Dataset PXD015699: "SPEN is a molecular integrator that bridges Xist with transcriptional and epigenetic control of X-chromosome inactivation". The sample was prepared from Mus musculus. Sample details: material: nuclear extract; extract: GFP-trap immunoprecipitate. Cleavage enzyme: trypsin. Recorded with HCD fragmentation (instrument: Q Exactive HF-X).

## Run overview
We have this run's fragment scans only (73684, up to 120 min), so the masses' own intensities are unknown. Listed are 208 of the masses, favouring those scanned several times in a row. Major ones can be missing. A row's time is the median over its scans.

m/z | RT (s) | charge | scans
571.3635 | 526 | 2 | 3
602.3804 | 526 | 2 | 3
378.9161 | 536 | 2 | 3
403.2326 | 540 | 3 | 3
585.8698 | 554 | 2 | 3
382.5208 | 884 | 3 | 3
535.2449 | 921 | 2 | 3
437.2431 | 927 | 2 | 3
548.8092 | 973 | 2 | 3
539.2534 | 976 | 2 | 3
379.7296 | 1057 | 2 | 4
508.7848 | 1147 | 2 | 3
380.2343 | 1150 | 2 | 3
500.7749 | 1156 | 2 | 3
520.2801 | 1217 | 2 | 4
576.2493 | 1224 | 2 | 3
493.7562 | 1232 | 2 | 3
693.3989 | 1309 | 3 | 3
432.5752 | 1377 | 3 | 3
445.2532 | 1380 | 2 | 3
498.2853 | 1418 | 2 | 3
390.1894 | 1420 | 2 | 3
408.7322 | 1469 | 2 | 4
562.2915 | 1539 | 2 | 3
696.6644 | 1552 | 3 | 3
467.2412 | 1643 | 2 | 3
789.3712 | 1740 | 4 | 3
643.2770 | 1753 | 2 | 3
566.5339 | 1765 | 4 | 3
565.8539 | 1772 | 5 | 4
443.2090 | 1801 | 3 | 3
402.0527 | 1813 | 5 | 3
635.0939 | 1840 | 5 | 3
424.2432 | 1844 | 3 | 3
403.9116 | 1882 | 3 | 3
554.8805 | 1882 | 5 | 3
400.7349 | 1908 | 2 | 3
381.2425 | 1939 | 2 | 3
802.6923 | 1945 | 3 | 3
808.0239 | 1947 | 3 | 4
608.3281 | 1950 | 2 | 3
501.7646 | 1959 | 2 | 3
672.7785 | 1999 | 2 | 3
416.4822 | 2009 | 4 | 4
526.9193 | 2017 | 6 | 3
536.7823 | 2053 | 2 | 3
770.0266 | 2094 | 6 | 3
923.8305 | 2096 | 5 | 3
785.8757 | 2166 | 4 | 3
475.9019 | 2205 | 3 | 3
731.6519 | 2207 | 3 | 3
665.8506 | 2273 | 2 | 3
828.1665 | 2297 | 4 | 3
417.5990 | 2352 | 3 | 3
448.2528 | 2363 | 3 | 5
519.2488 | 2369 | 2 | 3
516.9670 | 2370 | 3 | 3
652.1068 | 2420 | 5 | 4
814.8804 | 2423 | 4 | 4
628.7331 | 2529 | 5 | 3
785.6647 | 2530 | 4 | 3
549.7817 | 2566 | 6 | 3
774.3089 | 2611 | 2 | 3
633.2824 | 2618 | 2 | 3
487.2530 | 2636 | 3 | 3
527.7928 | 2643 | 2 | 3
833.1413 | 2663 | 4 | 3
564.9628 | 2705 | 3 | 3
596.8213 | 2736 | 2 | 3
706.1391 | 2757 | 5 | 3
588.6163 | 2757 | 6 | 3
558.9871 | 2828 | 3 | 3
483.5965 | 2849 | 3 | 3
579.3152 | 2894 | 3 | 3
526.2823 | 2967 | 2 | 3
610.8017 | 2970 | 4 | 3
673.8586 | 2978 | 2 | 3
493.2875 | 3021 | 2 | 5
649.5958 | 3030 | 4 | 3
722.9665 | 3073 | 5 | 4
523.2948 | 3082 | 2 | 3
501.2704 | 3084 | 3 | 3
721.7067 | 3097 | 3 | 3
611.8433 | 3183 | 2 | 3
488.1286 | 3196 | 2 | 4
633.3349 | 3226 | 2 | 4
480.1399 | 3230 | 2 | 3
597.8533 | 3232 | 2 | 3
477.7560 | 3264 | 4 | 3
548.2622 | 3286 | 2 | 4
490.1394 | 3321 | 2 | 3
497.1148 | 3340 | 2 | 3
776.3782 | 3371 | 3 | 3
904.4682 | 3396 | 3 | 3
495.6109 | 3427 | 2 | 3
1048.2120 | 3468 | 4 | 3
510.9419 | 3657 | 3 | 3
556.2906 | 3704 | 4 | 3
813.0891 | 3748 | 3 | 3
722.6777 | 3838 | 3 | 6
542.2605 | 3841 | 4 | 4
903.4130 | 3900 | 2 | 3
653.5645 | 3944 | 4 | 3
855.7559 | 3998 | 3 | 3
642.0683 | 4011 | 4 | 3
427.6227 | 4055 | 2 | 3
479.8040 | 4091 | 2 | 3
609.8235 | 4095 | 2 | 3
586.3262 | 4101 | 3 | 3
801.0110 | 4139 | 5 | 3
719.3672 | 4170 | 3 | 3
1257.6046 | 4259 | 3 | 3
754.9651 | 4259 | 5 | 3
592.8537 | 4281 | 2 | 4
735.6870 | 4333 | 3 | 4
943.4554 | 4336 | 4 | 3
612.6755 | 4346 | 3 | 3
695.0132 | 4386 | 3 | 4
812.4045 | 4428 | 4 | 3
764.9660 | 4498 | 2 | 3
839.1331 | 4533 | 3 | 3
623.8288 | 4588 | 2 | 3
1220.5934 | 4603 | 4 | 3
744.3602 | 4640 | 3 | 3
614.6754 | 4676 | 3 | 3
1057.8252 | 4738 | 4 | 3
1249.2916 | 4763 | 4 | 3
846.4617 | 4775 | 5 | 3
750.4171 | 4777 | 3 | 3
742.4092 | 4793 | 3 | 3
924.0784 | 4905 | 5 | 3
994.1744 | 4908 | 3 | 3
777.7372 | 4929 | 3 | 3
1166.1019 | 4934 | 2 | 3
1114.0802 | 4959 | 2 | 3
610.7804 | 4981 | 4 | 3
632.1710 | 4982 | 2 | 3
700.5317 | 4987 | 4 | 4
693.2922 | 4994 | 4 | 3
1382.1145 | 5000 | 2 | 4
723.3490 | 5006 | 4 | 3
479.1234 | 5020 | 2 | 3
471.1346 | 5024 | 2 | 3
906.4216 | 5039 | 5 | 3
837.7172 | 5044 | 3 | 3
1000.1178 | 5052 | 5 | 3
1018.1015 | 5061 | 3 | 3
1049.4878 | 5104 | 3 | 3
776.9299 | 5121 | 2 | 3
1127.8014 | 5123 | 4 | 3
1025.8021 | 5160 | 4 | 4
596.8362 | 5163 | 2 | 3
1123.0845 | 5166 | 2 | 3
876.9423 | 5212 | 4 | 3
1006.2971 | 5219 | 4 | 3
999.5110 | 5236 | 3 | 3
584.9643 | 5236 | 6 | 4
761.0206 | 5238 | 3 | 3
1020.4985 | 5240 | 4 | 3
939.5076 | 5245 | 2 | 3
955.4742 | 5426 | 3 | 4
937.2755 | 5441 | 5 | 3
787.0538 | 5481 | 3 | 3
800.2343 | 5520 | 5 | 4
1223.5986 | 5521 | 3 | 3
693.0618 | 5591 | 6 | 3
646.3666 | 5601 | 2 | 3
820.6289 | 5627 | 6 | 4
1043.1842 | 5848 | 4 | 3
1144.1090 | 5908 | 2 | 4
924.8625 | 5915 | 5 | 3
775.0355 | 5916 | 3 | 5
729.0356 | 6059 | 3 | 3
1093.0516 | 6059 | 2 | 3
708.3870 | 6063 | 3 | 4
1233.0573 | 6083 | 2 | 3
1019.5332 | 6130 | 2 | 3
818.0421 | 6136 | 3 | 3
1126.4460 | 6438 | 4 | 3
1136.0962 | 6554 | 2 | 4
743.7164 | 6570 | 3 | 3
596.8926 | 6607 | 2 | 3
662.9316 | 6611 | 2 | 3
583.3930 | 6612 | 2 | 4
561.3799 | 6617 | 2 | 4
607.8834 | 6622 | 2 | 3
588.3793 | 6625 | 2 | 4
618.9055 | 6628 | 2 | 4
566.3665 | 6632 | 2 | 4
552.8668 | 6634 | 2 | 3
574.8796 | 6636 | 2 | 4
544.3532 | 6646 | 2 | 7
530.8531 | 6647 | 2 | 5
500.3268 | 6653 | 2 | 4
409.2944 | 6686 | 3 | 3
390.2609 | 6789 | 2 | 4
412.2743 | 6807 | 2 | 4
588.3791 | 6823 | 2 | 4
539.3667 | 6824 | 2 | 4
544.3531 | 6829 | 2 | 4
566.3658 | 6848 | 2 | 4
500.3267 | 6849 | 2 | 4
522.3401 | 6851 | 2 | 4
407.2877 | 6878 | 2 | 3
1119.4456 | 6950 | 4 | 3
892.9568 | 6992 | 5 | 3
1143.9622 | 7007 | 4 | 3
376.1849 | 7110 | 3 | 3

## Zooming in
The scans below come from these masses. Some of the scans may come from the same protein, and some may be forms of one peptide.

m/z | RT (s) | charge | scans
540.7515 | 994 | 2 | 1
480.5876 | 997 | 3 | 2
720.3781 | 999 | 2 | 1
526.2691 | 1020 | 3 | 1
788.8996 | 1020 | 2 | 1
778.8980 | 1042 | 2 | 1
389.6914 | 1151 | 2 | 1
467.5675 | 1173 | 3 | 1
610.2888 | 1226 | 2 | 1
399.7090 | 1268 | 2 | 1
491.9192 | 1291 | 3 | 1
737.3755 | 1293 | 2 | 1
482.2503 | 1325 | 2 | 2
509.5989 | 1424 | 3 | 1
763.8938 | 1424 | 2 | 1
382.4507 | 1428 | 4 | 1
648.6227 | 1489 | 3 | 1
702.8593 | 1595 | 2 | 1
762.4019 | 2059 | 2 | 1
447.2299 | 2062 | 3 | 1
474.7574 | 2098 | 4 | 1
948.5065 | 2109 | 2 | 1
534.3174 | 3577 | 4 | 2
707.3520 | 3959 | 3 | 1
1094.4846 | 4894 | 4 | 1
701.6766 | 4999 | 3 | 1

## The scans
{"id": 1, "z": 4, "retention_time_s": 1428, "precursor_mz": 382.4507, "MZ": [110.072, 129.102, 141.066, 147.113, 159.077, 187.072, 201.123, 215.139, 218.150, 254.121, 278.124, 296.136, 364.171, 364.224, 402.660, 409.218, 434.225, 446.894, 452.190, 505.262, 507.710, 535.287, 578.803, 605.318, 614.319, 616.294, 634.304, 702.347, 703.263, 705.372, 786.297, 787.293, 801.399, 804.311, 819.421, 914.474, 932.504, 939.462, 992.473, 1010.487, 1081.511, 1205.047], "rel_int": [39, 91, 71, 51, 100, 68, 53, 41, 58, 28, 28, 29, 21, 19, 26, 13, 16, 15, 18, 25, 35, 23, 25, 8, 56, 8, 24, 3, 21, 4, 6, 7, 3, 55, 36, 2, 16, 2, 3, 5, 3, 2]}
First choice: LGEASHLGKEASEAK [secure]
Protein: Zinc finger protein 609 (Znf609, Q8BZ47)
Interpreted peaks: 147.113 = y1 +K; 218.150 = y2 +A; 434.225 = y4 +SE; 505.262 = y5 +A; 634.304 = y6 +E; 819.421 = y8 +GK; 932.504 = y9 +L; 535.287 = y10(2+) +H; 578.803 = y11(2+) +S; 614.319 = y12(2+) +A; 129.102 = y1-18; 201.123 = y2-17; 616.294 = y6-18; 605.318 = y12-18(2+); 278.124 = internal ASH-18; 296.136 = internal ASH; 409.218 = internal ASHL; 110.072 = imm(H)

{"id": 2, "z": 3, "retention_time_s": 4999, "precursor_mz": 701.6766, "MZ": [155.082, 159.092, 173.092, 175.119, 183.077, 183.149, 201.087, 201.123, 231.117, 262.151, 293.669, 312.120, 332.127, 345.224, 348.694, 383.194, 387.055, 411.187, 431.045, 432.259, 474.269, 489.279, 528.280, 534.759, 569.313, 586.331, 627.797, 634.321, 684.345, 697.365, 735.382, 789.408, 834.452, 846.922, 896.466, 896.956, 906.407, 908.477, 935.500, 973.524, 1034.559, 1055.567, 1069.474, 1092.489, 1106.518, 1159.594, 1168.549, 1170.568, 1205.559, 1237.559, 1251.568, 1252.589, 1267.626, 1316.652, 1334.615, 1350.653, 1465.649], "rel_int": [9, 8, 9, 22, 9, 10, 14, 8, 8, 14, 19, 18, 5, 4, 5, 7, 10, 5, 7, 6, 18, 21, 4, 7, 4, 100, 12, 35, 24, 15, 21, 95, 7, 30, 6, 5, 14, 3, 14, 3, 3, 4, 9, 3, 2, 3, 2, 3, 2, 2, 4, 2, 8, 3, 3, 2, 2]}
First choice: (pyro)-QAEVDPILWYRQETESR [secure]
Protein: Zinc finger protein 609 (Znf609, Q8BZ47)
Interpreted peaks: 175.119 = y1 +R; 262.151 = y2 +S; 534.759 = y8(2+); 627.797 = y9(2+) +W; 684.345 = y10(2+) +L; 789.408 = y12(2+) +PI; 846.922 = y13(2+) +D; 183.077 = b2 +(pyro)-QA; 312.120 = b3 +E; 411.187 = b4 +V; 1237.559 = y9-17; 1350.653 = y10-17; 155.082 = a2; 383.194 = a4; 159.092 = imm(W)

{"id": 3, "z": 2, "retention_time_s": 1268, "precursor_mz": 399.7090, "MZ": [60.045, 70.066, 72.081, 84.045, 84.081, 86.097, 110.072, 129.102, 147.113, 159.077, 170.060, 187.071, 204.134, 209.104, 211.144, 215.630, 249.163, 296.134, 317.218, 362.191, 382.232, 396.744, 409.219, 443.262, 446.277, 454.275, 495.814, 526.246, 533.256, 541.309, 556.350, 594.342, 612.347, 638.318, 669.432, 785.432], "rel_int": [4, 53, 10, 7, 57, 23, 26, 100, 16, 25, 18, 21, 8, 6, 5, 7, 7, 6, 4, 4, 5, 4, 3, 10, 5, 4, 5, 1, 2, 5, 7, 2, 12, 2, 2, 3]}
First choice: GEASHLGK [secure]
Protein: Zinc finger protein 609 (Znf609, Q8BZ47)
Interpreted peaks: 147.113 = y1 +K; 204.134 = y2 +G; 317.218 = y3 +L; 454.275 = y4 +H; 541.309 = y5 +S; 612.347 = y6 +A; 187.071 = b2 +GE; 129.102 = y1-18; 362.191 = y7-18(2+); 159.077 = a2; 296.134 = internal ASH; 409.219 = internal ASHL; 60.045 = imm(S); 84.045 = imm(E-18); 84.081 = imm(K-17); 86.097 = imm(L/I); 110.072 = imm(H)

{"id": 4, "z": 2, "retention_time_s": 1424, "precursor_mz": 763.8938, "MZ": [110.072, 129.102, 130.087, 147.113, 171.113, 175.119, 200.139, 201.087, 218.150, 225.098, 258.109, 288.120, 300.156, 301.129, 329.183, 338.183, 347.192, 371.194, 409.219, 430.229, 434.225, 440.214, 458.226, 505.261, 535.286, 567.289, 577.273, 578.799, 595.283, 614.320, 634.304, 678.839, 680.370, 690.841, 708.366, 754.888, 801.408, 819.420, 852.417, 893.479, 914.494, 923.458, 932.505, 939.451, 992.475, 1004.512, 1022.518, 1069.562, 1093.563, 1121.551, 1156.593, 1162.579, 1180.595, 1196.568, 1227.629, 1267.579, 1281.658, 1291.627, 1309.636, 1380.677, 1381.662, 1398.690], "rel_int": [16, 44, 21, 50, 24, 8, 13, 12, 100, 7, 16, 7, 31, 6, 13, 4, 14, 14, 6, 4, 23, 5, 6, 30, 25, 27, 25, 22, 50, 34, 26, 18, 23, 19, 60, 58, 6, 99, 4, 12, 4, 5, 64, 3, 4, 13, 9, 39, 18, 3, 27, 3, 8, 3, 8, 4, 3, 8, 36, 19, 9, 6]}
Same neutral mass as scan 1, in a different charge state and at about the same time. Recurring here: that scan's y4, y5, y6, y8, y9, y10(2+), y11(2+) and y12(2+).
First choice: LGEASHLGKEASEAK [secure]
Protein: Zinc finger protein 609 (Znf609, Q8BZ47)
Interpreted peaks: 147.113 = y1 +K; 218.150 = y2 +A; 347.192 = y3 +E; 434.225 = y4 +S; 505.261 = y5 +A; 634.304 = y6 +E; 819.420 = y8 +GK; 932.505 = y9 +L; 1069.562 = y10 +H; 535.286 = y10(2+); 1156.593 = y11 +S; 578.799 = y11(2+); 1227.629 = y12 +A; 614.320 = y12(2+); 678.839 = y13(2+) +E; 171.113 = b2 +LG; 300.156 = b3 +E; 371.194 = b4 +A; 458.226 = b5 +S; 595.283 = b6 +H; 708.366 = b7 +L; 893.479 = b9 +GK; 1022.518 = b10 +E; 1093.563 = b11 +A; 1180.595 = b12 +S; 1309.636 = b13 +E; 1380.677 = b14 +A; 690.841 = b14(2+); 129.102 = y1-18; 130.087 = y1-17; 200.139 = y2-18; 329.183 = y3-18; 801.408 = y8-18; 914.494 = y9-18; 440.214 = b5-18; 577.273 = b6-18; 1004.512 = b10-18; 1162.579 = b12-18; 1291.627 = b13-18; 430.229 = a5; 567.289 = a6; 680.370 = a7; 754.888 = prec-18(2+); 201.087 = internal EA; 225.098 = internal SH; 258.109 = internal GEA; 288.120 = internal EAS; 338.183 = internal SHL; 409.219 = internal ASHL; 110.072 = imm(H)

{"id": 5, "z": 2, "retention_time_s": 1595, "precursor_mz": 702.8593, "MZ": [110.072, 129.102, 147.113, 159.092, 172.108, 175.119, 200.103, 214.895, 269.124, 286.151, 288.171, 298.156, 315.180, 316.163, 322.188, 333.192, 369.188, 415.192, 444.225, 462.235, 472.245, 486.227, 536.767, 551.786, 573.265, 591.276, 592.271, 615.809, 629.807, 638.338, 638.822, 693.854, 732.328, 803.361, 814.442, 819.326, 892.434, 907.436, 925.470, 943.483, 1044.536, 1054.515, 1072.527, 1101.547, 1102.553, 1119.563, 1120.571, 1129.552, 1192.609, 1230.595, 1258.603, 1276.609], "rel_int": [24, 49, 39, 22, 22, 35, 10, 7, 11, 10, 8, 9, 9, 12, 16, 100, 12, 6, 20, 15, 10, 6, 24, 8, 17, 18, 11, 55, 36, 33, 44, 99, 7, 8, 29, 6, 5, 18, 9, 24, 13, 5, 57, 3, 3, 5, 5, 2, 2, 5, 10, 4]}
First choice: EREASLKEEWK [secure]
Protein: Zinc finger protein 609 (Znf609, Q8BZ47)
Interpreted peaks: 147.113 = y1 +K; 333.192 = y2 +W; 462.235 = y3 +E; 591.276 = y4 +E; 1119.563 = y9; 638.338 = y10(2+) +R; 286.151 = b2 +ER; 415.192 = b3 +E; 486.227 = b4 +A; 573.265 = b5 +S; 814.442 = b7 +LK; 943.483 = b8 +E; 472.245 = b8(2+); 1072.527 = b9 +E; 536.767 = b9(2+); 1258.603 = b10 +W; 629.807 = b10(2+); 129.102 = y1-18; 315.180 = y2-18; 316.163 = y2-17; 444.225 = y3-18; 1101.547 = y9-18; 269.124 = b2-17; 925.470 = b8-18; 1054.515 = b9-18; 1044.536 = a9; 693.854 = prec-18(2+); 159.092 = imm(W); 1102.553 = y9-18 M+1; 1120.571 = y9 M+1

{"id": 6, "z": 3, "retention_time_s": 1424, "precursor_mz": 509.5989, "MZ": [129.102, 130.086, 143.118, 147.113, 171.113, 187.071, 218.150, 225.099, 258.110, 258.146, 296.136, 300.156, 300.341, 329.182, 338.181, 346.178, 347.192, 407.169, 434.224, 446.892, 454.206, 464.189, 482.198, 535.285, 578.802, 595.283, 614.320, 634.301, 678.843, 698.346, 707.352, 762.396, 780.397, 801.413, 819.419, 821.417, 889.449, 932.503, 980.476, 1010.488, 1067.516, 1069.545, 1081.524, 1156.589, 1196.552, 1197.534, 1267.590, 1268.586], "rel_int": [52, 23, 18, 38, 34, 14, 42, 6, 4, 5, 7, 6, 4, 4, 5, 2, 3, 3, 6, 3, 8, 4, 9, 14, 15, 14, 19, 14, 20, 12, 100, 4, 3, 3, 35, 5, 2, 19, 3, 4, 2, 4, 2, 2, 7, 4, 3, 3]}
The same neutral mass as scan 1, at another charge and at about the same time. Shared peaks include that scan's y2, y4, y6, y8, y9, y10(2+), y11(2+) and y12(2+).
First choice: LGEASHLGKEASEAK [secure]
Protein: Zinc finger protein 609 (Znf609, Q8BZ47)
Interpreted peaks: 147.113 = y1 +K; 218.150 = y2 +A; 347.192 = y3 +E; 434.224 = y4 +S; 634.301 = y6 +EA; 762.396 = y7 +K; 819.419 = y8 +G; 932.503 = y9 +L; 535.285 = y10(2+) +H; 1156.589 = y11 +S; 578.802 = y11(2+); 614.320 = y12(2+) +A; 678.843 = y13(2+) +E; 707.352 = y14(2+) +G; 171.113 = b2 +LG; 300.156 = b3 +E; 595.283 = b6 +ASH; 129.102 = y1-18; 130.086 = y1-17; 329.182 = y3-18; 801.413 = y8-18; 698.346 = y14-18(2+); 143.118 = a2; 187.071 = internal GE; 225.099 = internal SH; 258.110 = internal GEA; 258.146 = internal KE; 296.136 = internal ASH; 338.181 = internal SHL

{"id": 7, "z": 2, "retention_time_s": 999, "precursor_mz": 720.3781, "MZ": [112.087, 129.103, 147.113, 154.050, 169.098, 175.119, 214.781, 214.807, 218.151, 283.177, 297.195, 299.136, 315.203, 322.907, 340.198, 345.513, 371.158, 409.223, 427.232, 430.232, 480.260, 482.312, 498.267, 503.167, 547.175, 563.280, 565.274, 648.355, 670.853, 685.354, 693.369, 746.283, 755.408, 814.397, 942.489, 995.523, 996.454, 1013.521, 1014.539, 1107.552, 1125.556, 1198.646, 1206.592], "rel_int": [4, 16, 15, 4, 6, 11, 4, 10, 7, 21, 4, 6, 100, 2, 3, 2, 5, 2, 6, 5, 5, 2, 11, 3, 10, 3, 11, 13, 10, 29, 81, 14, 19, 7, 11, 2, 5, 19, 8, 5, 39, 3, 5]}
First choice: SGPGKAKEPGTDPAK [secure]
Protein: Zinc finger protein 609 (Znf609, Q8BZ47)
Interpreted peaks: 147.113 = y1 +K; 218.151 = y2 +A; 315.203 = y3 +P; 430.232 = y4 +D; 685.354 = y7 +PGT; 814.397 = y8 +E; 942.489 = y9 +K; 1013.521 = y10 +A; 1198.646 = y12 +GK; 648.355 = y13(2+) +P; 299.136 = b4; 427.232 = b5 +K; 498.267 = b6 +A; 755.408 = b8 +KE; 1125.556 = b12; 563.280 = b12(2+); 129.103 = y1-18; 297.195 = y3-18; 995.523 = y10-18; 409.223 = b5-18; 480.260 = b6-18; 1107.552 = b12-18; 169.098 = internal PA; 283.177 = internal PGK; 340.198 = internal GPGK; 371.158 = internal PGTD; 482.312 = internal PGKAK

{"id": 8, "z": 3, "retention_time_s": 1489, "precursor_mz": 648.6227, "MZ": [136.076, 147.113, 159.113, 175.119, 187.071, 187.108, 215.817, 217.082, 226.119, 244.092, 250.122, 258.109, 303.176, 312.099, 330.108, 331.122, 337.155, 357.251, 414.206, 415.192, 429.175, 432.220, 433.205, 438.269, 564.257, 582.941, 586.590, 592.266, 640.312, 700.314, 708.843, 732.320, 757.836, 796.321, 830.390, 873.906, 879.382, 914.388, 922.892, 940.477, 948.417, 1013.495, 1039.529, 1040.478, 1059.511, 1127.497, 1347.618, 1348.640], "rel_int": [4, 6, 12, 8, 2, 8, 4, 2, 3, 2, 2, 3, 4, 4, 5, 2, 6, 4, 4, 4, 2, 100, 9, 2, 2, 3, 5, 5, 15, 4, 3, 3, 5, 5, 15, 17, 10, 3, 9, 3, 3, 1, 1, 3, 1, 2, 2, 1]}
First choice: VSGGEDADKARAS(ph)PSVSCK [favoured]; else VSGGEDADKARASPS(ph)VSCK [outside chance]
Protein: Zinc finger protein 609 (Znf609, Q8BZ47), if the peptide is right
Interpreted peaks for the leading candidate: 147.113 = y1 +K; 250.122 = y2 +C; 337.155 = y3 +S; 700.314 = y13(2+); 757.836 = y14(2+) +D; 879.382 = y17(2+) +GGE; 586.590 = y17(3+); 922.892 = y18(2+) +S; 187.108 = b2 +VS; 708.843 = y14-98(2+); 830.390 = y17-98(2+); 873.906 = y18-98(2+); 914.388 = y18-17(2+); 226.119 = b3-18; 159.113 = a2; 244.092 = internal GGE; 331.122 = internal SGGE

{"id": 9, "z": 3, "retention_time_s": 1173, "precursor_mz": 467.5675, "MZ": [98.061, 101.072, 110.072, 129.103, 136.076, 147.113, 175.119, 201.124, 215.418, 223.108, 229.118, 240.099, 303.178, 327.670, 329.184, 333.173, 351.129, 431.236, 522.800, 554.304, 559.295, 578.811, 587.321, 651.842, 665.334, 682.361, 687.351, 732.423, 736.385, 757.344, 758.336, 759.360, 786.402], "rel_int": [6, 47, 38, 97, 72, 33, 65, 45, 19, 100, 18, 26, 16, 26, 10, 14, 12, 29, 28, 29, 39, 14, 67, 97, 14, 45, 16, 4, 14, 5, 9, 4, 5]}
First choice: QSLEQQQQQQR [secure]
Protein: Zinc finger protein 609 (Znf609, Q8BZ47)
Interpreted peaks: 175.119 = y1 +R; 303.178 = y2 +Q; 431.236 = y3 +Q; 559.295 = y4 +Q; 687.351 = y5 +Q; 329.184 = b3 +QSL; 101.072 = a1

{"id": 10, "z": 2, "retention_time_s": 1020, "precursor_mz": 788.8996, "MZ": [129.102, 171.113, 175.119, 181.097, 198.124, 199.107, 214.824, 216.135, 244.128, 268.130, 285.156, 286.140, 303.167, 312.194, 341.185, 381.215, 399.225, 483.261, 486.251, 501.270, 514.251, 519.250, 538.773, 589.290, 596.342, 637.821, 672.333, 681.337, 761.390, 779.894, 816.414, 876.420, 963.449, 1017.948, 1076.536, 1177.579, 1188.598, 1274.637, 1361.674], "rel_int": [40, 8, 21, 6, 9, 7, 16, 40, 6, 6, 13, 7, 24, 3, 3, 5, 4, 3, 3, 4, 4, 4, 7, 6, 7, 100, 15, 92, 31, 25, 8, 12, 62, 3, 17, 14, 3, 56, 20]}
First choice: SKSPTISDKNSQER [secure]
Protein: Zinc finger protein 609 (Znf609, Q8BZ47)
Interpreted peaks: 175.119 = y1 +R; 519.250 = y4 +SQE; 761.390 = y6 +KN; 876.420 = y7 +D; 963.449 = y8 +S; 1076.536 = y9 +I; 538.773 = y9(2+); 1177.579 = y10 +T; 589.290 = y10(2+); 1274.637 = y11 +P; 637.821 = y11(2+); 1361.674 = y12 +S; 681.337 = y12(2+); 216.135 = b2 +SK; 303.167 = b3 +S; 501.270 = b5 +PT; 816.414 = b8 +ISD; 672.333 = y12-18(2+); 198.124 = b2-18; 199.107 = b2-17; 285.156 = b3-18; 286.140 = b3-17; 483.261 = b5-18; 596.342 = b6-18; 779.894 = prec-18(2+); 244.128 = internal DK; 312.194 = internal PTI; 399.225 = internal SPTI; 514.251 = internal PTISD

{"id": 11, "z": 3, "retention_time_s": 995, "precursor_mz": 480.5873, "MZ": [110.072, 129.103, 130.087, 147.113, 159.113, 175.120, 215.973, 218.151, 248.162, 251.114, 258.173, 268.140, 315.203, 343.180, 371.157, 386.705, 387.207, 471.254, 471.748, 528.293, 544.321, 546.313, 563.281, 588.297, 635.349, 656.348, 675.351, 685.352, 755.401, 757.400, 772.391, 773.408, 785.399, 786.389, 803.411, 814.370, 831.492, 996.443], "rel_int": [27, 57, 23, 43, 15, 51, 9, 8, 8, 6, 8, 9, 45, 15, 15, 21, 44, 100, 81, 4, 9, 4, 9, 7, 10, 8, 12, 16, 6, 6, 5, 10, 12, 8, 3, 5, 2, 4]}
The same neutral mass as scan 7, in a different charge state and at about the same time. The peaks in common include scan 7's b8, b12(2+), y1, y2, y3 and y7.
First choice: SGPGKAKEPGTDPAK [probable]
Protein: Zinc finger protein 609 (Znf609, Q8BZ47)
Interpreted peaks: 147.113 = y1 +K; 218.151 = y2 +A; 315.203 = y3 +P; 588.297 = y6 +GTD; 685.352 = y7 +P; 343.180 = y7(2+); 471.748 = y9(2+) +KE; 755.401 = b8; 563.281 = b12(2+); 129.103 = y1-18; 130.087 = y1-17; 371.157 = internal PGTD

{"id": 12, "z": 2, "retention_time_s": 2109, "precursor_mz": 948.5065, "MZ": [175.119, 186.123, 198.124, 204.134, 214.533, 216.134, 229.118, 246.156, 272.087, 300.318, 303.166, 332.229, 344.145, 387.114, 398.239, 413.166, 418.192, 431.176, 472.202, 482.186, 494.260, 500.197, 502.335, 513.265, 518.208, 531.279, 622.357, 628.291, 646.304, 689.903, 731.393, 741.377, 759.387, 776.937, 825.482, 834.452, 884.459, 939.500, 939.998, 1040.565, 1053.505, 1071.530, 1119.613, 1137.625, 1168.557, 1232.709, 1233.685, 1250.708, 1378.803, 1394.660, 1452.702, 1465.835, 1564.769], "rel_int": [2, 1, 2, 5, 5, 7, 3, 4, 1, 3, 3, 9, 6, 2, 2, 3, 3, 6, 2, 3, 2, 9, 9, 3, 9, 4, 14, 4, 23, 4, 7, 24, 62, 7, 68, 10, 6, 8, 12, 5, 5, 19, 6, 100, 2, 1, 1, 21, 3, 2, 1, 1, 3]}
First choice: LDDSSKLPSQPPEGLKGK [secure]
Protein: Zinc finger protein 609 (Znf609, Q8BZ47)
Interpreted peaks: 204.134 = y2 +GK; 332.229 = y3 +K; 502.335 = y5 +GL; 825.482 = y8 +PPE; 1040.565 = y10 +SQ; 1137.625 = y11 +P; 1250.708 = y12 +L; 1378.803 = y13 +K; 689.903 = y13(2+); 1465.835 = y14 +S; 776.937 = y15(2+) +S; 834.452 = y16(2+) +D; 229.118 = b2 +LD; 344.145 = b3 +D; 431.176 = b4 +S; 518.208 = b5 +S; 646.304 = b6 +K; 759.387 = b7 +L; 1071.530 = b10 +PSQ; 1564.769 = b15; 186.123 = y2-18; 1119.613 = y11-18; 1232.709 = y12-18; 1233.685 = y12-17; 413.166 = b4-18; 500.197 = b5-18; 628.291 = b6-18; 741.377 = b7-18; 731.393 = a7; 939.500 = prec-18(2+); 939.998 = prec-17(2+); 198.124 = internal SK-18; 216.134 = internal SK; 303.166 = internal SSK; 418.192 = internal DSSK; 494.260 = internal PPEGL; 622.357 = internal PPEGLK

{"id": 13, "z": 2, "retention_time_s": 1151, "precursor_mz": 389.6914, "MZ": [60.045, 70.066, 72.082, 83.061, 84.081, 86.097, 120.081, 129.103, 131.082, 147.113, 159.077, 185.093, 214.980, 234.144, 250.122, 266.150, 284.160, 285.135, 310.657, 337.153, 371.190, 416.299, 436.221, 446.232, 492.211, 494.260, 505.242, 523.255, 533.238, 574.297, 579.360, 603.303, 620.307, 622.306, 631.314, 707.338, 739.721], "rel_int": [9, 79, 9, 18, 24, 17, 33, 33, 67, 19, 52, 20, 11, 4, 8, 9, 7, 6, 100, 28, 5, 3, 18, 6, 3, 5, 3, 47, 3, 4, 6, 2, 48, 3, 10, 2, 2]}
First choice: ASPSVSCK [secure]
Protein: Zinc finger protein 609 (Znf609, Q8BZ47)
Interpreted peaks: 147.113 = y1 +K; 250.122 = y2 +C; 337.153 = y3 +S; 436.221 = y4 +V; 523.255 = y5 +S; 620.307 = y6 +P; 310.657 = y6(2+); 707.338 = y7 +S; 159.077 = b2 +AS; 129.103 = y1-18; 505.242 = y5-18; 131.082 = a2; 185.093 = internal SP; 266.150 = internal PSV-18; 284.160 = internal PSV; 371.190 = internal SPSV; 60.045 = imm(S); 70.066 = imm(P); 72.082 = imm(V); 84.081 = imm(K-17)

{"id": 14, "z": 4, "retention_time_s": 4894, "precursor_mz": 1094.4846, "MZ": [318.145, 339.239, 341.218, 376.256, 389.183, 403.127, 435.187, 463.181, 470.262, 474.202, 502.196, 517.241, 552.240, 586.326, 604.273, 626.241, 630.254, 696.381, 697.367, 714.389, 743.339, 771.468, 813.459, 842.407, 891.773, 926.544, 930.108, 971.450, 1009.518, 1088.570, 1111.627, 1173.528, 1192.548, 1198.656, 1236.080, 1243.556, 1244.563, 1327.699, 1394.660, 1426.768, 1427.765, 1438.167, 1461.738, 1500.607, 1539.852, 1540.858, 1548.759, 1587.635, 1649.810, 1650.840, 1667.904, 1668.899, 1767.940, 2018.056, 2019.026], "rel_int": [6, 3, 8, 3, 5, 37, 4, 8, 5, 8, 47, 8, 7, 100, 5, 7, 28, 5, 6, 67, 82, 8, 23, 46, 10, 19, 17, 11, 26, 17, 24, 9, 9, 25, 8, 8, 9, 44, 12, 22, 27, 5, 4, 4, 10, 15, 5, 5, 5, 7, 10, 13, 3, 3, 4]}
First choice: DSPYYQGFESYYSPGYAQSS(ph)PGTLTSSSQAGMEGQPLKTK [favoured]; else DSPYYQGFESYYSPGYAQS(ph)SPGTLTSSSQAGMEGQPLKTK [outside chance]; else DSPYYQGFESYYSPGY(ph)AQSSPGTLTSSSQAGMEGQPLKTK [outside chance]
Protein: Zinc finger protein 609 (Znf609, Q8BZ47)
Interpreted peaks for the leading candidate: 376.256 = y3 +KTK; 771.468 = y7; 1088.570 = y10 +GME; 1461.738 = y14; 1548.759 = y15 +S; 1649.810 = y16 +T; 2018.056 = y20; 1009.518 = y20(2+); 1236.080 = y24(2+); 1394.660 = y27(2+) +PGY; 930.108 = y27(3+); 1438.167 = y28(2+) +S; 463.181 = b4; 626.241 = b5 +Y; 1500.607 = b12; 1587.635 = b13 +S; 435.187 = a4

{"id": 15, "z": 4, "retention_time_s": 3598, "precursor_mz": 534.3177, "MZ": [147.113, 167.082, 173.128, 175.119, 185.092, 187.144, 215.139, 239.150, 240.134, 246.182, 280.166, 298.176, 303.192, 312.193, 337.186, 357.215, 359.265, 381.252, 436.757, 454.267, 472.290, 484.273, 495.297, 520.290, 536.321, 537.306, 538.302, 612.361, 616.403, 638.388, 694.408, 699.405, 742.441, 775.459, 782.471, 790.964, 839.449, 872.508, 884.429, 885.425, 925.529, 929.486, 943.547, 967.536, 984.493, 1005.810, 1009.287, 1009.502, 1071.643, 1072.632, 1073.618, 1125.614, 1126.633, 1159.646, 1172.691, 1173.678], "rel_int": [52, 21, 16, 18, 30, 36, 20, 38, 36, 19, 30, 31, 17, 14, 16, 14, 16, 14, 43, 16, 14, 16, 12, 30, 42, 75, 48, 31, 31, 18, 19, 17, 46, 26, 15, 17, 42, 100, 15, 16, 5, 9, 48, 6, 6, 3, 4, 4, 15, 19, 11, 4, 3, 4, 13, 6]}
First choice: QKPSIPPTLTKAPSLTDLVK [secure]
Protein: Zinc finger protein 609 (Znf609, Q8BZ47)
Interpreted peaks: 147.113 = y1 +K; 246.182 = y2 +V; 359.265 = y3 +L; 775.459 = y7; 872.508 = y8 +P; 436.757 = y8(2+); 943.547 = y9 +A; 1071.643 = y10 +K; 536.321 = y10(2+); 1172.691 = y11 +T; 742.441 = y14(2+) +PTL; 495.297 = y14(3+); 790.964 = y15(2+) +P; 925.529 = y9-18; 239.150 = b2-18; 240.134 = b2-17; 337.186 = b3-17; 537.306 = b5-17; 167.082 = internal PS-18; 185.092 = internal PS; 187.144 = internal TL-28; 215.139 = internal TL; 280.166 = internal PSI-18; 298.176 = internal PSI; 312.193 = internal PTL; 638.388 = internal PPTLTK

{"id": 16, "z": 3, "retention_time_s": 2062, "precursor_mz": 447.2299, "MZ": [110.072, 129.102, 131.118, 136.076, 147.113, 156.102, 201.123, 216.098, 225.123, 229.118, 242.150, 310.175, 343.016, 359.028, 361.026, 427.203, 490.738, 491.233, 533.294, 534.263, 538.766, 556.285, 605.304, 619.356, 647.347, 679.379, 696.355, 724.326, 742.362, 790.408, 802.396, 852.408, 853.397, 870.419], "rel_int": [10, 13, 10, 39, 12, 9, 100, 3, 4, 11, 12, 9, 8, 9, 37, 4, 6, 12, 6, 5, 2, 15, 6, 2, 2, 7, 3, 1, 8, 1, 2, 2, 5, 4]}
First choice: DILQQHASHYK [secure]
Protein: Zinc finger protein 609 (Znf609, Q8BZ47)
Interpreted peaks: 147.113 = y1 +K; 310.175 = y2 +Y; 534.263 = y4 +SH; 605.304 = y5 +A; 742.362 = y6 +H; 870.419 = y7 +Q; 556.285 = y9(2+) +LQ; 229.118 = b2 +DI; 129.102 = y1-18; 852.408 = y7-18; 853.397 = y7-17; 427.203 = y7-17(2+); 490.738 = y8-18(2+); 491.233 = y8-17(2+); 201.123 = a2; 242.150 = internal LQ; 110.072 = imm(H); 136.076 = imm(Y)

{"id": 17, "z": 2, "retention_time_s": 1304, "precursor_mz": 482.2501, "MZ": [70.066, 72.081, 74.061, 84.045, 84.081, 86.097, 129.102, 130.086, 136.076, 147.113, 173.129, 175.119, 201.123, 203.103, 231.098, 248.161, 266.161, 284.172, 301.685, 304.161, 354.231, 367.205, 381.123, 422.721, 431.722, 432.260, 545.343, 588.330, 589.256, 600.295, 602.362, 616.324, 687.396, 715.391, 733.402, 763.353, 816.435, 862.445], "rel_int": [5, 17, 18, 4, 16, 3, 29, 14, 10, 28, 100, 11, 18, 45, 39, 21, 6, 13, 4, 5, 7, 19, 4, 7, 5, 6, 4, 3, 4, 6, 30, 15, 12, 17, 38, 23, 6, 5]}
First choice: TEMGLKER [secure]
Protein: Zinc finger protein 609 (Znf609, Q8BZ47)
Interpreted peaks: 175.119 = y1 +R; 304.161 = y2 +E; 432.260 = y3 +K; 545.343 = y4 +L; 602.362 = y5 +G; 301.685 = y5(2+); 733.402 = y6 +M; 367.205 = y6(2+); 862.445 = y7 +E; 431.722 = y7(2+); 231.098 = b2 +TE; 715.391 = y6-18; 422.721 = y7-18(2+); 74.061 = a1; 203.103 = a2; 84.045 = imm(E-18); 84.081 = imm(K-17); 86.097 = imm(L/I)

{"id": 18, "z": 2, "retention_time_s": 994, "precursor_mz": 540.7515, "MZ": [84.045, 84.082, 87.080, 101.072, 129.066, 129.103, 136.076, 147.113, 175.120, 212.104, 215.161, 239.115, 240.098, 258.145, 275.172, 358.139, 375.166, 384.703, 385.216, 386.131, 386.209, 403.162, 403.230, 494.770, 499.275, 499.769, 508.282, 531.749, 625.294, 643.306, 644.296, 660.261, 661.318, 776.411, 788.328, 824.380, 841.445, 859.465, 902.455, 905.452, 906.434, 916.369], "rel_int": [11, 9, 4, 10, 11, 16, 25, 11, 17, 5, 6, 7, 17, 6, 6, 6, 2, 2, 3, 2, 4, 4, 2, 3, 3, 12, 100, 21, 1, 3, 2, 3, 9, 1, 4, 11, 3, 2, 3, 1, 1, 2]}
First choice: QQYEEQQK [secure]
Protein: Zinc finger protein 609 (Znf609, Q8BZ47)
Interpreted peaks: 147.113 = y1 +K; 275.172 = y2 +Q; 403.230 = y3 +Q; 661.318 = y5 +EE; 824.380 = y6 +Y; 129.103 = y1-18; 258.145 = y2-17; 643.306 = y5-18; 644.296 = y5-17; 239.115 = b2-18; 240.098 = b2-17; 403.162 = b3-17; 660.261 = b5-18; 788.328 = b6-18; 101.072 = a1; 531.749 = prec-18(2+); 84.045 = imm(E-18); 84.082 = imm(K-17); 136.076 = imm(Y)

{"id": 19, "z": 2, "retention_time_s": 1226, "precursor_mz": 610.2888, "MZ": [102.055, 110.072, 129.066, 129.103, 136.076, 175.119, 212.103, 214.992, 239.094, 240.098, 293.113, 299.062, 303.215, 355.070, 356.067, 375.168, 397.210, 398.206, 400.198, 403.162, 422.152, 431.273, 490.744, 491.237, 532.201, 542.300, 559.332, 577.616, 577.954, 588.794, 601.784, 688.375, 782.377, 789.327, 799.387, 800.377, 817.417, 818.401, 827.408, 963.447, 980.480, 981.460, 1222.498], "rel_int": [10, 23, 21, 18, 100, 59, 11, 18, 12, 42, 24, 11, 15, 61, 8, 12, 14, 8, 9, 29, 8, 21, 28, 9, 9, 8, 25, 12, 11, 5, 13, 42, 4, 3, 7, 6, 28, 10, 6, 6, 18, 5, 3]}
First choice: (pyro)-QQYEEQQKR [secure]
Protein: Zinc finger protein 609 (Znf609, Q8BZ47)
Interpreted peaks: 175.119 = y1 +R; 303.215 = y2 +K; 431.273 = y3 +Q; 559.332 = y4 +Q; 688.375 = y5 +E; 817.417 = y6 +E; 980.480 = y7 +Y; 490.744 = y7(2+); 240.098 = b2 +(pyro)-QQ; 403.162 = b3 +Y; 532.201 = b4 +E; 542.300 = y4-17; 963.447 = y7-17; 212.103 = a2; 375.168 = a3; 293.113 = internal YE; 102.055 = imm(E); 136.076 = imm(Y)

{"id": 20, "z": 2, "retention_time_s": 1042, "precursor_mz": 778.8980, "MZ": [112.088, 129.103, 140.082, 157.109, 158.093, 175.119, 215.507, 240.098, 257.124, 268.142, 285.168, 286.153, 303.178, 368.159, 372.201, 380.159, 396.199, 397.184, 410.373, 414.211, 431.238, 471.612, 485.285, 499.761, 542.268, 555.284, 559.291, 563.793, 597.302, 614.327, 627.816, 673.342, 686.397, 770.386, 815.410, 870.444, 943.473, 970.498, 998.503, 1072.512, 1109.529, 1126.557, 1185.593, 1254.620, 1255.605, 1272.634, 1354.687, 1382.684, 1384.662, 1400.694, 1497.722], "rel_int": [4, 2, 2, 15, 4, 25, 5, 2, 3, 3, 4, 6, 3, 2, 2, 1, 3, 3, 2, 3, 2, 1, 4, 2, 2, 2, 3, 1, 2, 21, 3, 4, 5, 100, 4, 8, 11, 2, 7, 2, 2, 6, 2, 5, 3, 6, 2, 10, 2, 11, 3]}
Against scan 9, this peptide measures about 156.10 Da heavier. The peaks in common include scan 9's y1, y2, y3 and y4. Shifted by that mass: scan 9's b3 to 485.285 (b4 here).
First choice: RQSLEQQQQQQR [secure]
Protein: Zinc finger protein 609 (Znf609, Q8BZ47)
Interpreted peaks: 175.119 = y1 +R; 303.178 = y2 +Q; 431.238 = y3 +Q; 559.291 = y4 +Q; 815.410 = y6 +QQ; 943.473 = y7 +Q; 1072.512 = y8 +E; 1185.593 = y9 +L; 1272.634 = y10 +S; 1400.694 = y11 +Q; 285.168 = b2 +RQ; 372.201 = b3 +S; 485.285 = b4 +L; 614.327 = b5 +E; 870.444 = b7 +QQ; 998.503 = b8 +Q; 499.761 = b8(2+); 1126.557 = b9 +Q; 563.793 = b9(2+); 1254.620 = b10 +Q; 627.816 = b10(2+); 1382.684 = b11 +Q; 157.109 = y1-18; 158.093 = y1-17; 286.153 = y2-17; 414.211 = y3-17; 542.268 = y4-17; 1255.605 = y10-17; 268.142 = b2-17; 597.302 = b5-17; 1109.529 = b9-17; 1354.687 = a11; 770.386 = prec-17(2+); 257.124 = internal QQ; 112.088 = imm(R-17)

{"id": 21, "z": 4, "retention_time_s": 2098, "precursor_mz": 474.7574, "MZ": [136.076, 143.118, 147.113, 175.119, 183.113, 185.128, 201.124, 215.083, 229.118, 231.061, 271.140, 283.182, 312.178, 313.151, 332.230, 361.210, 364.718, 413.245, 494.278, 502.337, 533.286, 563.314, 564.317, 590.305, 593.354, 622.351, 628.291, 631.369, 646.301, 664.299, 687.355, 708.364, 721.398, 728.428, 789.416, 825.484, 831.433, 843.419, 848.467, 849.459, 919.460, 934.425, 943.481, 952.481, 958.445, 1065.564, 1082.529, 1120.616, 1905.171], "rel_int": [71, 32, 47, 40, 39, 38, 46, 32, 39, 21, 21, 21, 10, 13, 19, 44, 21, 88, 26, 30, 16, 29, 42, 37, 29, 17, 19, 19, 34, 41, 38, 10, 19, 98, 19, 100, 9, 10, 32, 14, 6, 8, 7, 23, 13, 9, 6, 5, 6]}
The same neutral mass as scan 12, in a different charge state and at about the same time. The peaks in common include scan 12's b2, b6, y3, y5 and y8.
First choice: LDDSSKLPSQPPEGLKGK [secure]
Protein: Zinc finger protein 609 (Znf609, Q8BZ47)
Interpreted peaks: 147.113 = y1 +K; 332.230 = y3 +KG; 502.337 = y5 +GL; 631.369 = y6 +E; 728.428 = y7 +P; 364.718 = y7(2+); 825.484 = y8 +P; 413.245 = y8(2+); 229.118 = b2 +LD; 646.301 = b6; 943.481 = b9 +LPS; 628.291 = b6-18; 201.124 = a2; 231.061 = internal DD; 313.151 = internal PSQ

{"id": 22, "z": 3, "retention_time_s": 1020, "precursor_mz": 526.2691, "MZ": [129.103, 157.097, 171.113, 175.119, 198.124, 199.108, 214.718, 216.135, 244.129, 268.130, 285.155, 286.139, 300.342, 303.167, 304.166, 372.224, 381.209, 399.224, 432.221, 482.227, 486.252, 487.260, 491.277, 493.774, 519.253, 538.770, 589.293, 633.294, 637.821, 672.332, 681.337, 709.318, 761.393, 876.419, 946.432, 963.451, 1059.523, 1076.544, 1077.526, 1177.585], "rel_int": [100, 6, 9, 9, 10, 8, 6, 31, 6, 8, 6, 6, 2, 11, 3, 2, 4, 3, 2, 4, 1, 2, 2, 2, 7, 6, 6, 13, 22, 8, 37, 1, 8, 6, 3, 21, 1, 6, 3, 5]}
Same neutral mass as scan 10, in a different charge state and at about the same time. Recurring here: scan 10's y7, y8, y9, y9(2+), y10, y10(2+), y11(2+) and y12(2+).
First choice: SKSPTISDKNSQER [secure]
Protein: Zinc finger protein 609 (Znf609, Q8BZ47)
Interpreted peaks: 175.119 = y1 +R; 432.221 = y3 +QE; 519.253 = y4 +S; 633.294 = y5 +N; 761.393 = y6 +K; 876.419 = y7 +D; 963.451 = y8 +S; 482.227 = y8(2+); 1076.544 = y9 +I; 538.770 = y9(2+); 1177.585 = y10 +T; 589.293 = y10(2+); 637.821 = y11(2+) +P; 681.337 = y12(2+) +S; 216.135 = b2 +SK; 303.167 = b3 +S; 946.432 = y8-17; 672.332 = y12-18(2+); 198.124 = b2-18; 199.108 = b2-17; 285.155 = b3-18; 286.139 = b3-17; 244.129 = internal DK; 399.224 = internal SPTI

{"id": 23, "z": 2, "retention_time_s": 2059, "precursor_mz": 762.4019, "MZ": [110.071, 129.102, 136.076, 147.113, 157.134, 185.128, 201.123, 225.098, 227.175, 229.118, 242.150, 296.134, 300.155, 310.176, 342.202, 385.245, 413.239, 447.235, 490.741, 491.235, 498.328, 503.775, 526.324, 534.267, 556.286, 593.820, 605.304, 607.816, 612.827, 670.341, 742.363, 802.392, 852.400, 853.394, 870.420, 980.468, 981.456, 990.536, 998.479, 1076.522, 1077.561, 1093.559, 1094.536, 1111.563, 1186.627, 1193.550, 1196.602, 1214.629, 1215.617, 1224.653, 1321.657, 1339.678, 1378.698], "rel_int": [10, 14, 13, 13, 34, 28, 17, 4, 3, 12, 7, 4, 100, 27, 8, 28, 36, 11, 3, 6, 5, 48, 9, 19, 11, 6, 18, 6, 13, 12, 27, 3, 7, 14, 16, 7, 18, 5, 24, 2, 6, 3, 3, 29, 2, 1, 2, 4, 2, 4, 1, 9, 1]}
Compared with scan 16, this peptide measures about 184.12 Da heavier. The peaks in common include that scan's y1, y2, y4, y5, y6, y7 and y9(2+). Moved by the same mass: scan 16's b2 to 413.239 (b4 here).
First choice: ALDILQQHASHYK [secure]
Protein: Zinc finger protein 609 (Znf609, Q8BZ47)
Interpreted peaks: 147.113 = y1 +K; 310.176 = y2 +Y; 447.235 = y3 +H; 534.267 = y4 +S; 605.304 = y5 +A; 742.363 = y6 +H; 870.420 = y7 +Q; 998.479 = y8 +Q; 1111.563 = y9 +L; 556.286 = y9(2+); 1224.653 = y10 +I; 612.827 = y10(2+); 1339.678 = y11 +D; 670.341 = y11(2+); 185.128 = b2 +AL; 300.155 = b3 +D; 413.239 = b4 +I; 526.324 = b5 +L; 990.536 = b9; 1077.561 = b10 +S; 1214.629 = b11 +H; 607.816 = b11(2+); 129.102 = y1-18; 853.394 = y7-17; 980.468 = y8-18; 981.456 = y8-17; 490.741 = y8-18(2+); 491.235 = y8-17(2+); 1093.559 = y9-18; 1094.536 = y9-17; 1321.657 = y11-18; 157.134 = a2; 385.245 = a4; 498.328 = a5; 1186.627 = a11; 201.123 = internal LD-28; 225.098 = internal SH; 227.175 = internal IL; 229.118 = internal LD; 242.150 = internal LQ; 296.134 = internal HAS; 342.202 = internal LDI; 110.071 = imm(H); 136.076 = imm(Y)

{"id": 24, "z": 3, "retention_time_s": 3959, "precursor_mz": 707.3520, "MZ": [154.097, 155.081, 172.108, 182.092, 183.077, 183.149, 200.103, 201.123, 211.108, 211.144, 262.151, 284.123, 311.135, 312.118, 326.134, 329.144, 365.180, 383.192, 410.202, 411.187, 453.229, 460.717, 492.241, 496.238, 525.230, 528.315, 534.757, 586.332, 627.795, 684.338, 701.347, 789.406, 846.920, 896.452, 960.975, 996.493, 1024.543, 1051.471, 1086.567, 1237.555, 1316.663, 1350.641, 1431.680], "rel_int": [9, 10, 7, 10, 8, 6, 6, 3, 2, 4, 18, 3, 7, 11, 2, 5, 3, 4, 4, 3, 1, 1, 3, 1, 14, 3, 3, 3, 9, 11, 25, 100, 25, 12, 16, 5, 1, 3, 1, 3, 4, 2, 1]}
Against scan 2, this peptide measures about 17.03 Da heavier. Shared peaks include that scan's y2, y8(2+), y9(2+), y10(2+), y12(2+) and y13(2+). Moved by the same mass: scan 2's b2 to 200.103, b3 to 329.144.
First choice: QAEVDPILWYRQETESR [secure]
Protein: Zinc finger protein 609 (Znf609, Q8BZ47)
Interpreted peaks: 262.151 = y2 +SR; 492.241 = y4 +TE; 453.229 = y7(2+) +RQE; 534.757 = y8(2+) +Y; 627.795 = y9(2+) +W; 684.338 = y10(2+) +L; 789.406 = y12(2+) +PI; 846.920 = y13(2+) +D; 896.452 = y14(2+) +V; 960.975 = y15(2+) +E; 996.493 = y16(2+) +A; 200.103 = b2 +QA; 329.144 = b3 +E; 1051.471 = y8-17; 1237.555 = y9-17; 1350.641 = y10-17; 182.092 = b2-18; 183.077 = b2-17; 311.135 = b3-18; 312.118 = b3-17; 410.202 = b4-18; 411.187 = b4-17; 525.230 = b5-18; 172.108 = a2; 701.347 = prec-18(3+); 183.149 = internal PI-28; 211.144 = internal PI

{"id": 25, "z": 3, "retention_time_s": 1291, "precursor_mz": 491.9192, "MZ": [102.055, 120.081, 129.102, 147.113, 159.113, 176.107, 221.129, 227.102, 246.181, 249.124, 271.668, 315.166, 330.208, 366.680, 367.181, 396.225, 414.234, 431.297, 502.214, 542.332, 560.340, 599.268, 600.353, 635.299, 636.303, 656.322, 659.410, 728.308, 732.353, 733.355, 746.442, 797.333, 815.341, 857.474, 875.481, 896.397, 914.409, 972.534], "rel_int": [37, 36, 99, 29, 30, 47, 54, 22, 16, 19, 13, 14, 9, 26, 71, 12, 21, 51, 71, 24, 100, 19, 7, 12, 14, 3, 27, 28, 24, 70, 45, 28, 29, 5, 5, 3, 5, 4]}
First choice: KDEEPESVEGKVK [secure]
Protein: Zinc finger protein 609 (Znf609, Q8BZ47)
Interpreted peaks: 147.113 = y1 +K; 246.181 = y2 +V; 431.297 = y4 +GK; 560.340 = y5 +E; 659.410 = y6 +V; 330.208 = y6(2+); 746.442 = y7 +S; 875.481 = y8 +E; 972.534 = y9 +P; 502.214 = b4; 599.268 = b5 +P; 728.308 = b6 +E; 815.341 = b7 +S; 914.409 = b8 +V; 129.102 = y1-18; 542.332 = y5-18; 271.668 = y5-18(2+); 857.474 = y8-18; 227.102 = b2-17; 797.333 = b7-18; 896.397 = b8-18; 315.166 = internal EGK; 414.234 = internal VEGK; 102.055 = imm(E)

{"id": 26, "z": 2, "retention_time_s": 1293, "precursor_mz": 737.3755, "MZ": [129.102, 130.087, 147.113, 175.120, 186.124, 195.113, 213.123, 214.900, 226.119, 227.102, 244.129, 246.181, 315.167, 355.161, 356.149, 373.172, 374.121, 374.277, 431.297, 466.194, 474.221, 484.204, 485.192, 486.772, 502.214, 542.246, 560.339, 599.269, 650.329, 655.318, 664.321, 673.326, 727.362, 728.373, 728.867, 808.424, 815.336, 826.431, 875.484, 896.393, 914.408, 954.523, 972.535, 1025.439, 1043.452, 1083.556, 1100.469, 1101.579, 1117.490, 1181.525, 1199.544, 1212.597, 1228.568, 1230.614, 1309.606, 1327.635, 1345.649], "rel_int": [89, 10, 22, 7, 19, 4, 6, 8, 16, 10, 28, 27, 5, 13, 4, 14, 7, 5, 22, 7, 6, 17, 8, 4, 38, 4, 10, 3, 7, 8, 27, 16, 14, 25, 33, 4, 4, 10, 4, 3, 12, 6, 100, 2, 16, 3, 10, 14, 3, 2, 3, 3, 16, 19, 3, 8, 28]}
Same neutral mass as scan 25, in a different charge state and at about the same time. The peaks in common include scan 25's b7, b8, y1, y2, y4, y5, y8 and y9.
First choice: KDEEPESVEGKVK [secure]
Protein: Zinc finger protein 609 (Znf609, Q8BZ47)
Interpreted peaks: 147.113 = y1 +K; 246.181 = y2 +V; 374.277 = y3 +K; 431.297 = y4 +G; 560.339 = y5 +E; 875.484 = y8 +ESV; 972.535 = y9 +P; 486.772 = y9(2+); 1101.579 = y10 +E; 1230.614 = y11 +E; 1345.649 = y12 +D; 673.326 = y12(2+); 244.129 = b2 +KD; 373.172 = b3 +E; 502.214 = b4 +E; 599.269 = b5 +P; 815.336 = b7 +ES; 914.408 = b8 +V; 1043.452 = b9 +E; 1100.469 = b10 +G; 1228.568 = b11 +K; 1327.635 = b12 +V; 664.321 = b12(2+); 129.102 = y1-18; 130.087 = y1-17; 954.523 = y9-18; 226.119 = b2-18; 227.102 = b2-17; 355.161 = b3-18; 356.149 = b3-17; 484.204 = b4-18; 485.192 = b4-17; 896.393 = b8-18; 1025.439 = b9-18; 655.318 = b12-18(2+); 474.221 = a4; 728.373 = prec-18(2+); 728.867 = prec-17(2+); 186.124 = internal GK; 315.167 = internal EGK; 374.121 = internal DEE; 542.246 = internal PESVE

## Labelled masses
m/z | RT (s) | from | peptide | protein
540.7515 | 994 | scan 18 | QQYEEQQK | Znf609
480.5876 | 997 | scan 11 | SGPGKAKEPGTDPAK | Znf609
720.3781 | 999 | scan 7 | SGPGKAKEPGTDPAK | Znf609
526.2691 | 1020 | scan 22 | SKSPTISDKNSQER | Znf609
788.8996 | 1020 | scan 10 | SKSPTISDKNSQER | Znf609
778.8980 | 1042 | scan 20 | RQSLEQQQQQQR | Znf609
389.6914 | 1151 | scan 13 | ASPSVSCK | Znf609
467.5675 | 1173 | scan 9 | QSLEQQQQQQR | Znf609
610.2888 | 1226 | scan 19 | (pyro)-QQYEEQQKR | Znf609
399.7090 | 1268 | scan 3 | GEASHLGK | Znf609
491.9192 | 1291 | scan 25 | KDEEPESVEGKVK | Znf609
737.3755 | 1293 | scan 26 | KDEEPESVEGKVK | Znf609
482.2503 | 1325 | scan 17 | TEMGLKER | Znf609
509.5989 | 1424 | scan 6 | LGEASHLGKEASEAK | Znf609
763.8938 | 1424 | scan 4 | LGEASHLGKEASEAK | Znf609
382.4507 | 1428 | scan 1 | LGEASHLGKEASEAK | Znf609
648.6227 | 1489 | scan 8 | VSGGEDADKARAS(ph)PSVSCK (uncertain) | Znf609, if the peptide is right
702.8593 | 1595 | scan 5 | EREASLKEEWK | Znf609
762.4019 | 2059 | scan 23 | ALDILQQHASHYK | Znf609
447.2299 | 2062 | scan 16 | DILQQHASHYK | Znf609
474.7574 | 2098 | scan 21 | LDDSSKLPSQPPEGLKGK | Znf609
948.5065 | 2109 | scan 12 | LDDSSKLPSQPPEGLKGK | Znf609
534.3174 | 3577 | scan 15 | QKPSIPPTLTKAPSLTDLVK | Znf609
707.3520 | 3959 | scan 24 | QAEVDPILWYRQETESR | Znf609
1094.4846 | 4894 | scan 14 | DSPYYQGFESYYSPGYAQSS(ph)PGTLTSSSQAGMEGQPLKTK (site uncertain) | Znf609
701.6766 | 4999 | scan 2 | (pyro)-QAEVDPILWYRQETESR | Znf609

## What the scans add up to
- Scans 1, 2, 3, 4, 5, 6, 7, 9, 10, 11, 12, 13, 14, 15, 16, 17, 18, 19, 20, 21, 22, 23, 24, 25 and 26: 18 peptides of Zinc finger protein 609 (Znf609, Q8BZ47). These scans cover residues 887-939, 1002-1021, 1027-1078, 1085-1117, 1125-1141, 1286-1293 and 1300-1326 of its 1413 residues. Scan 8 may belong here too.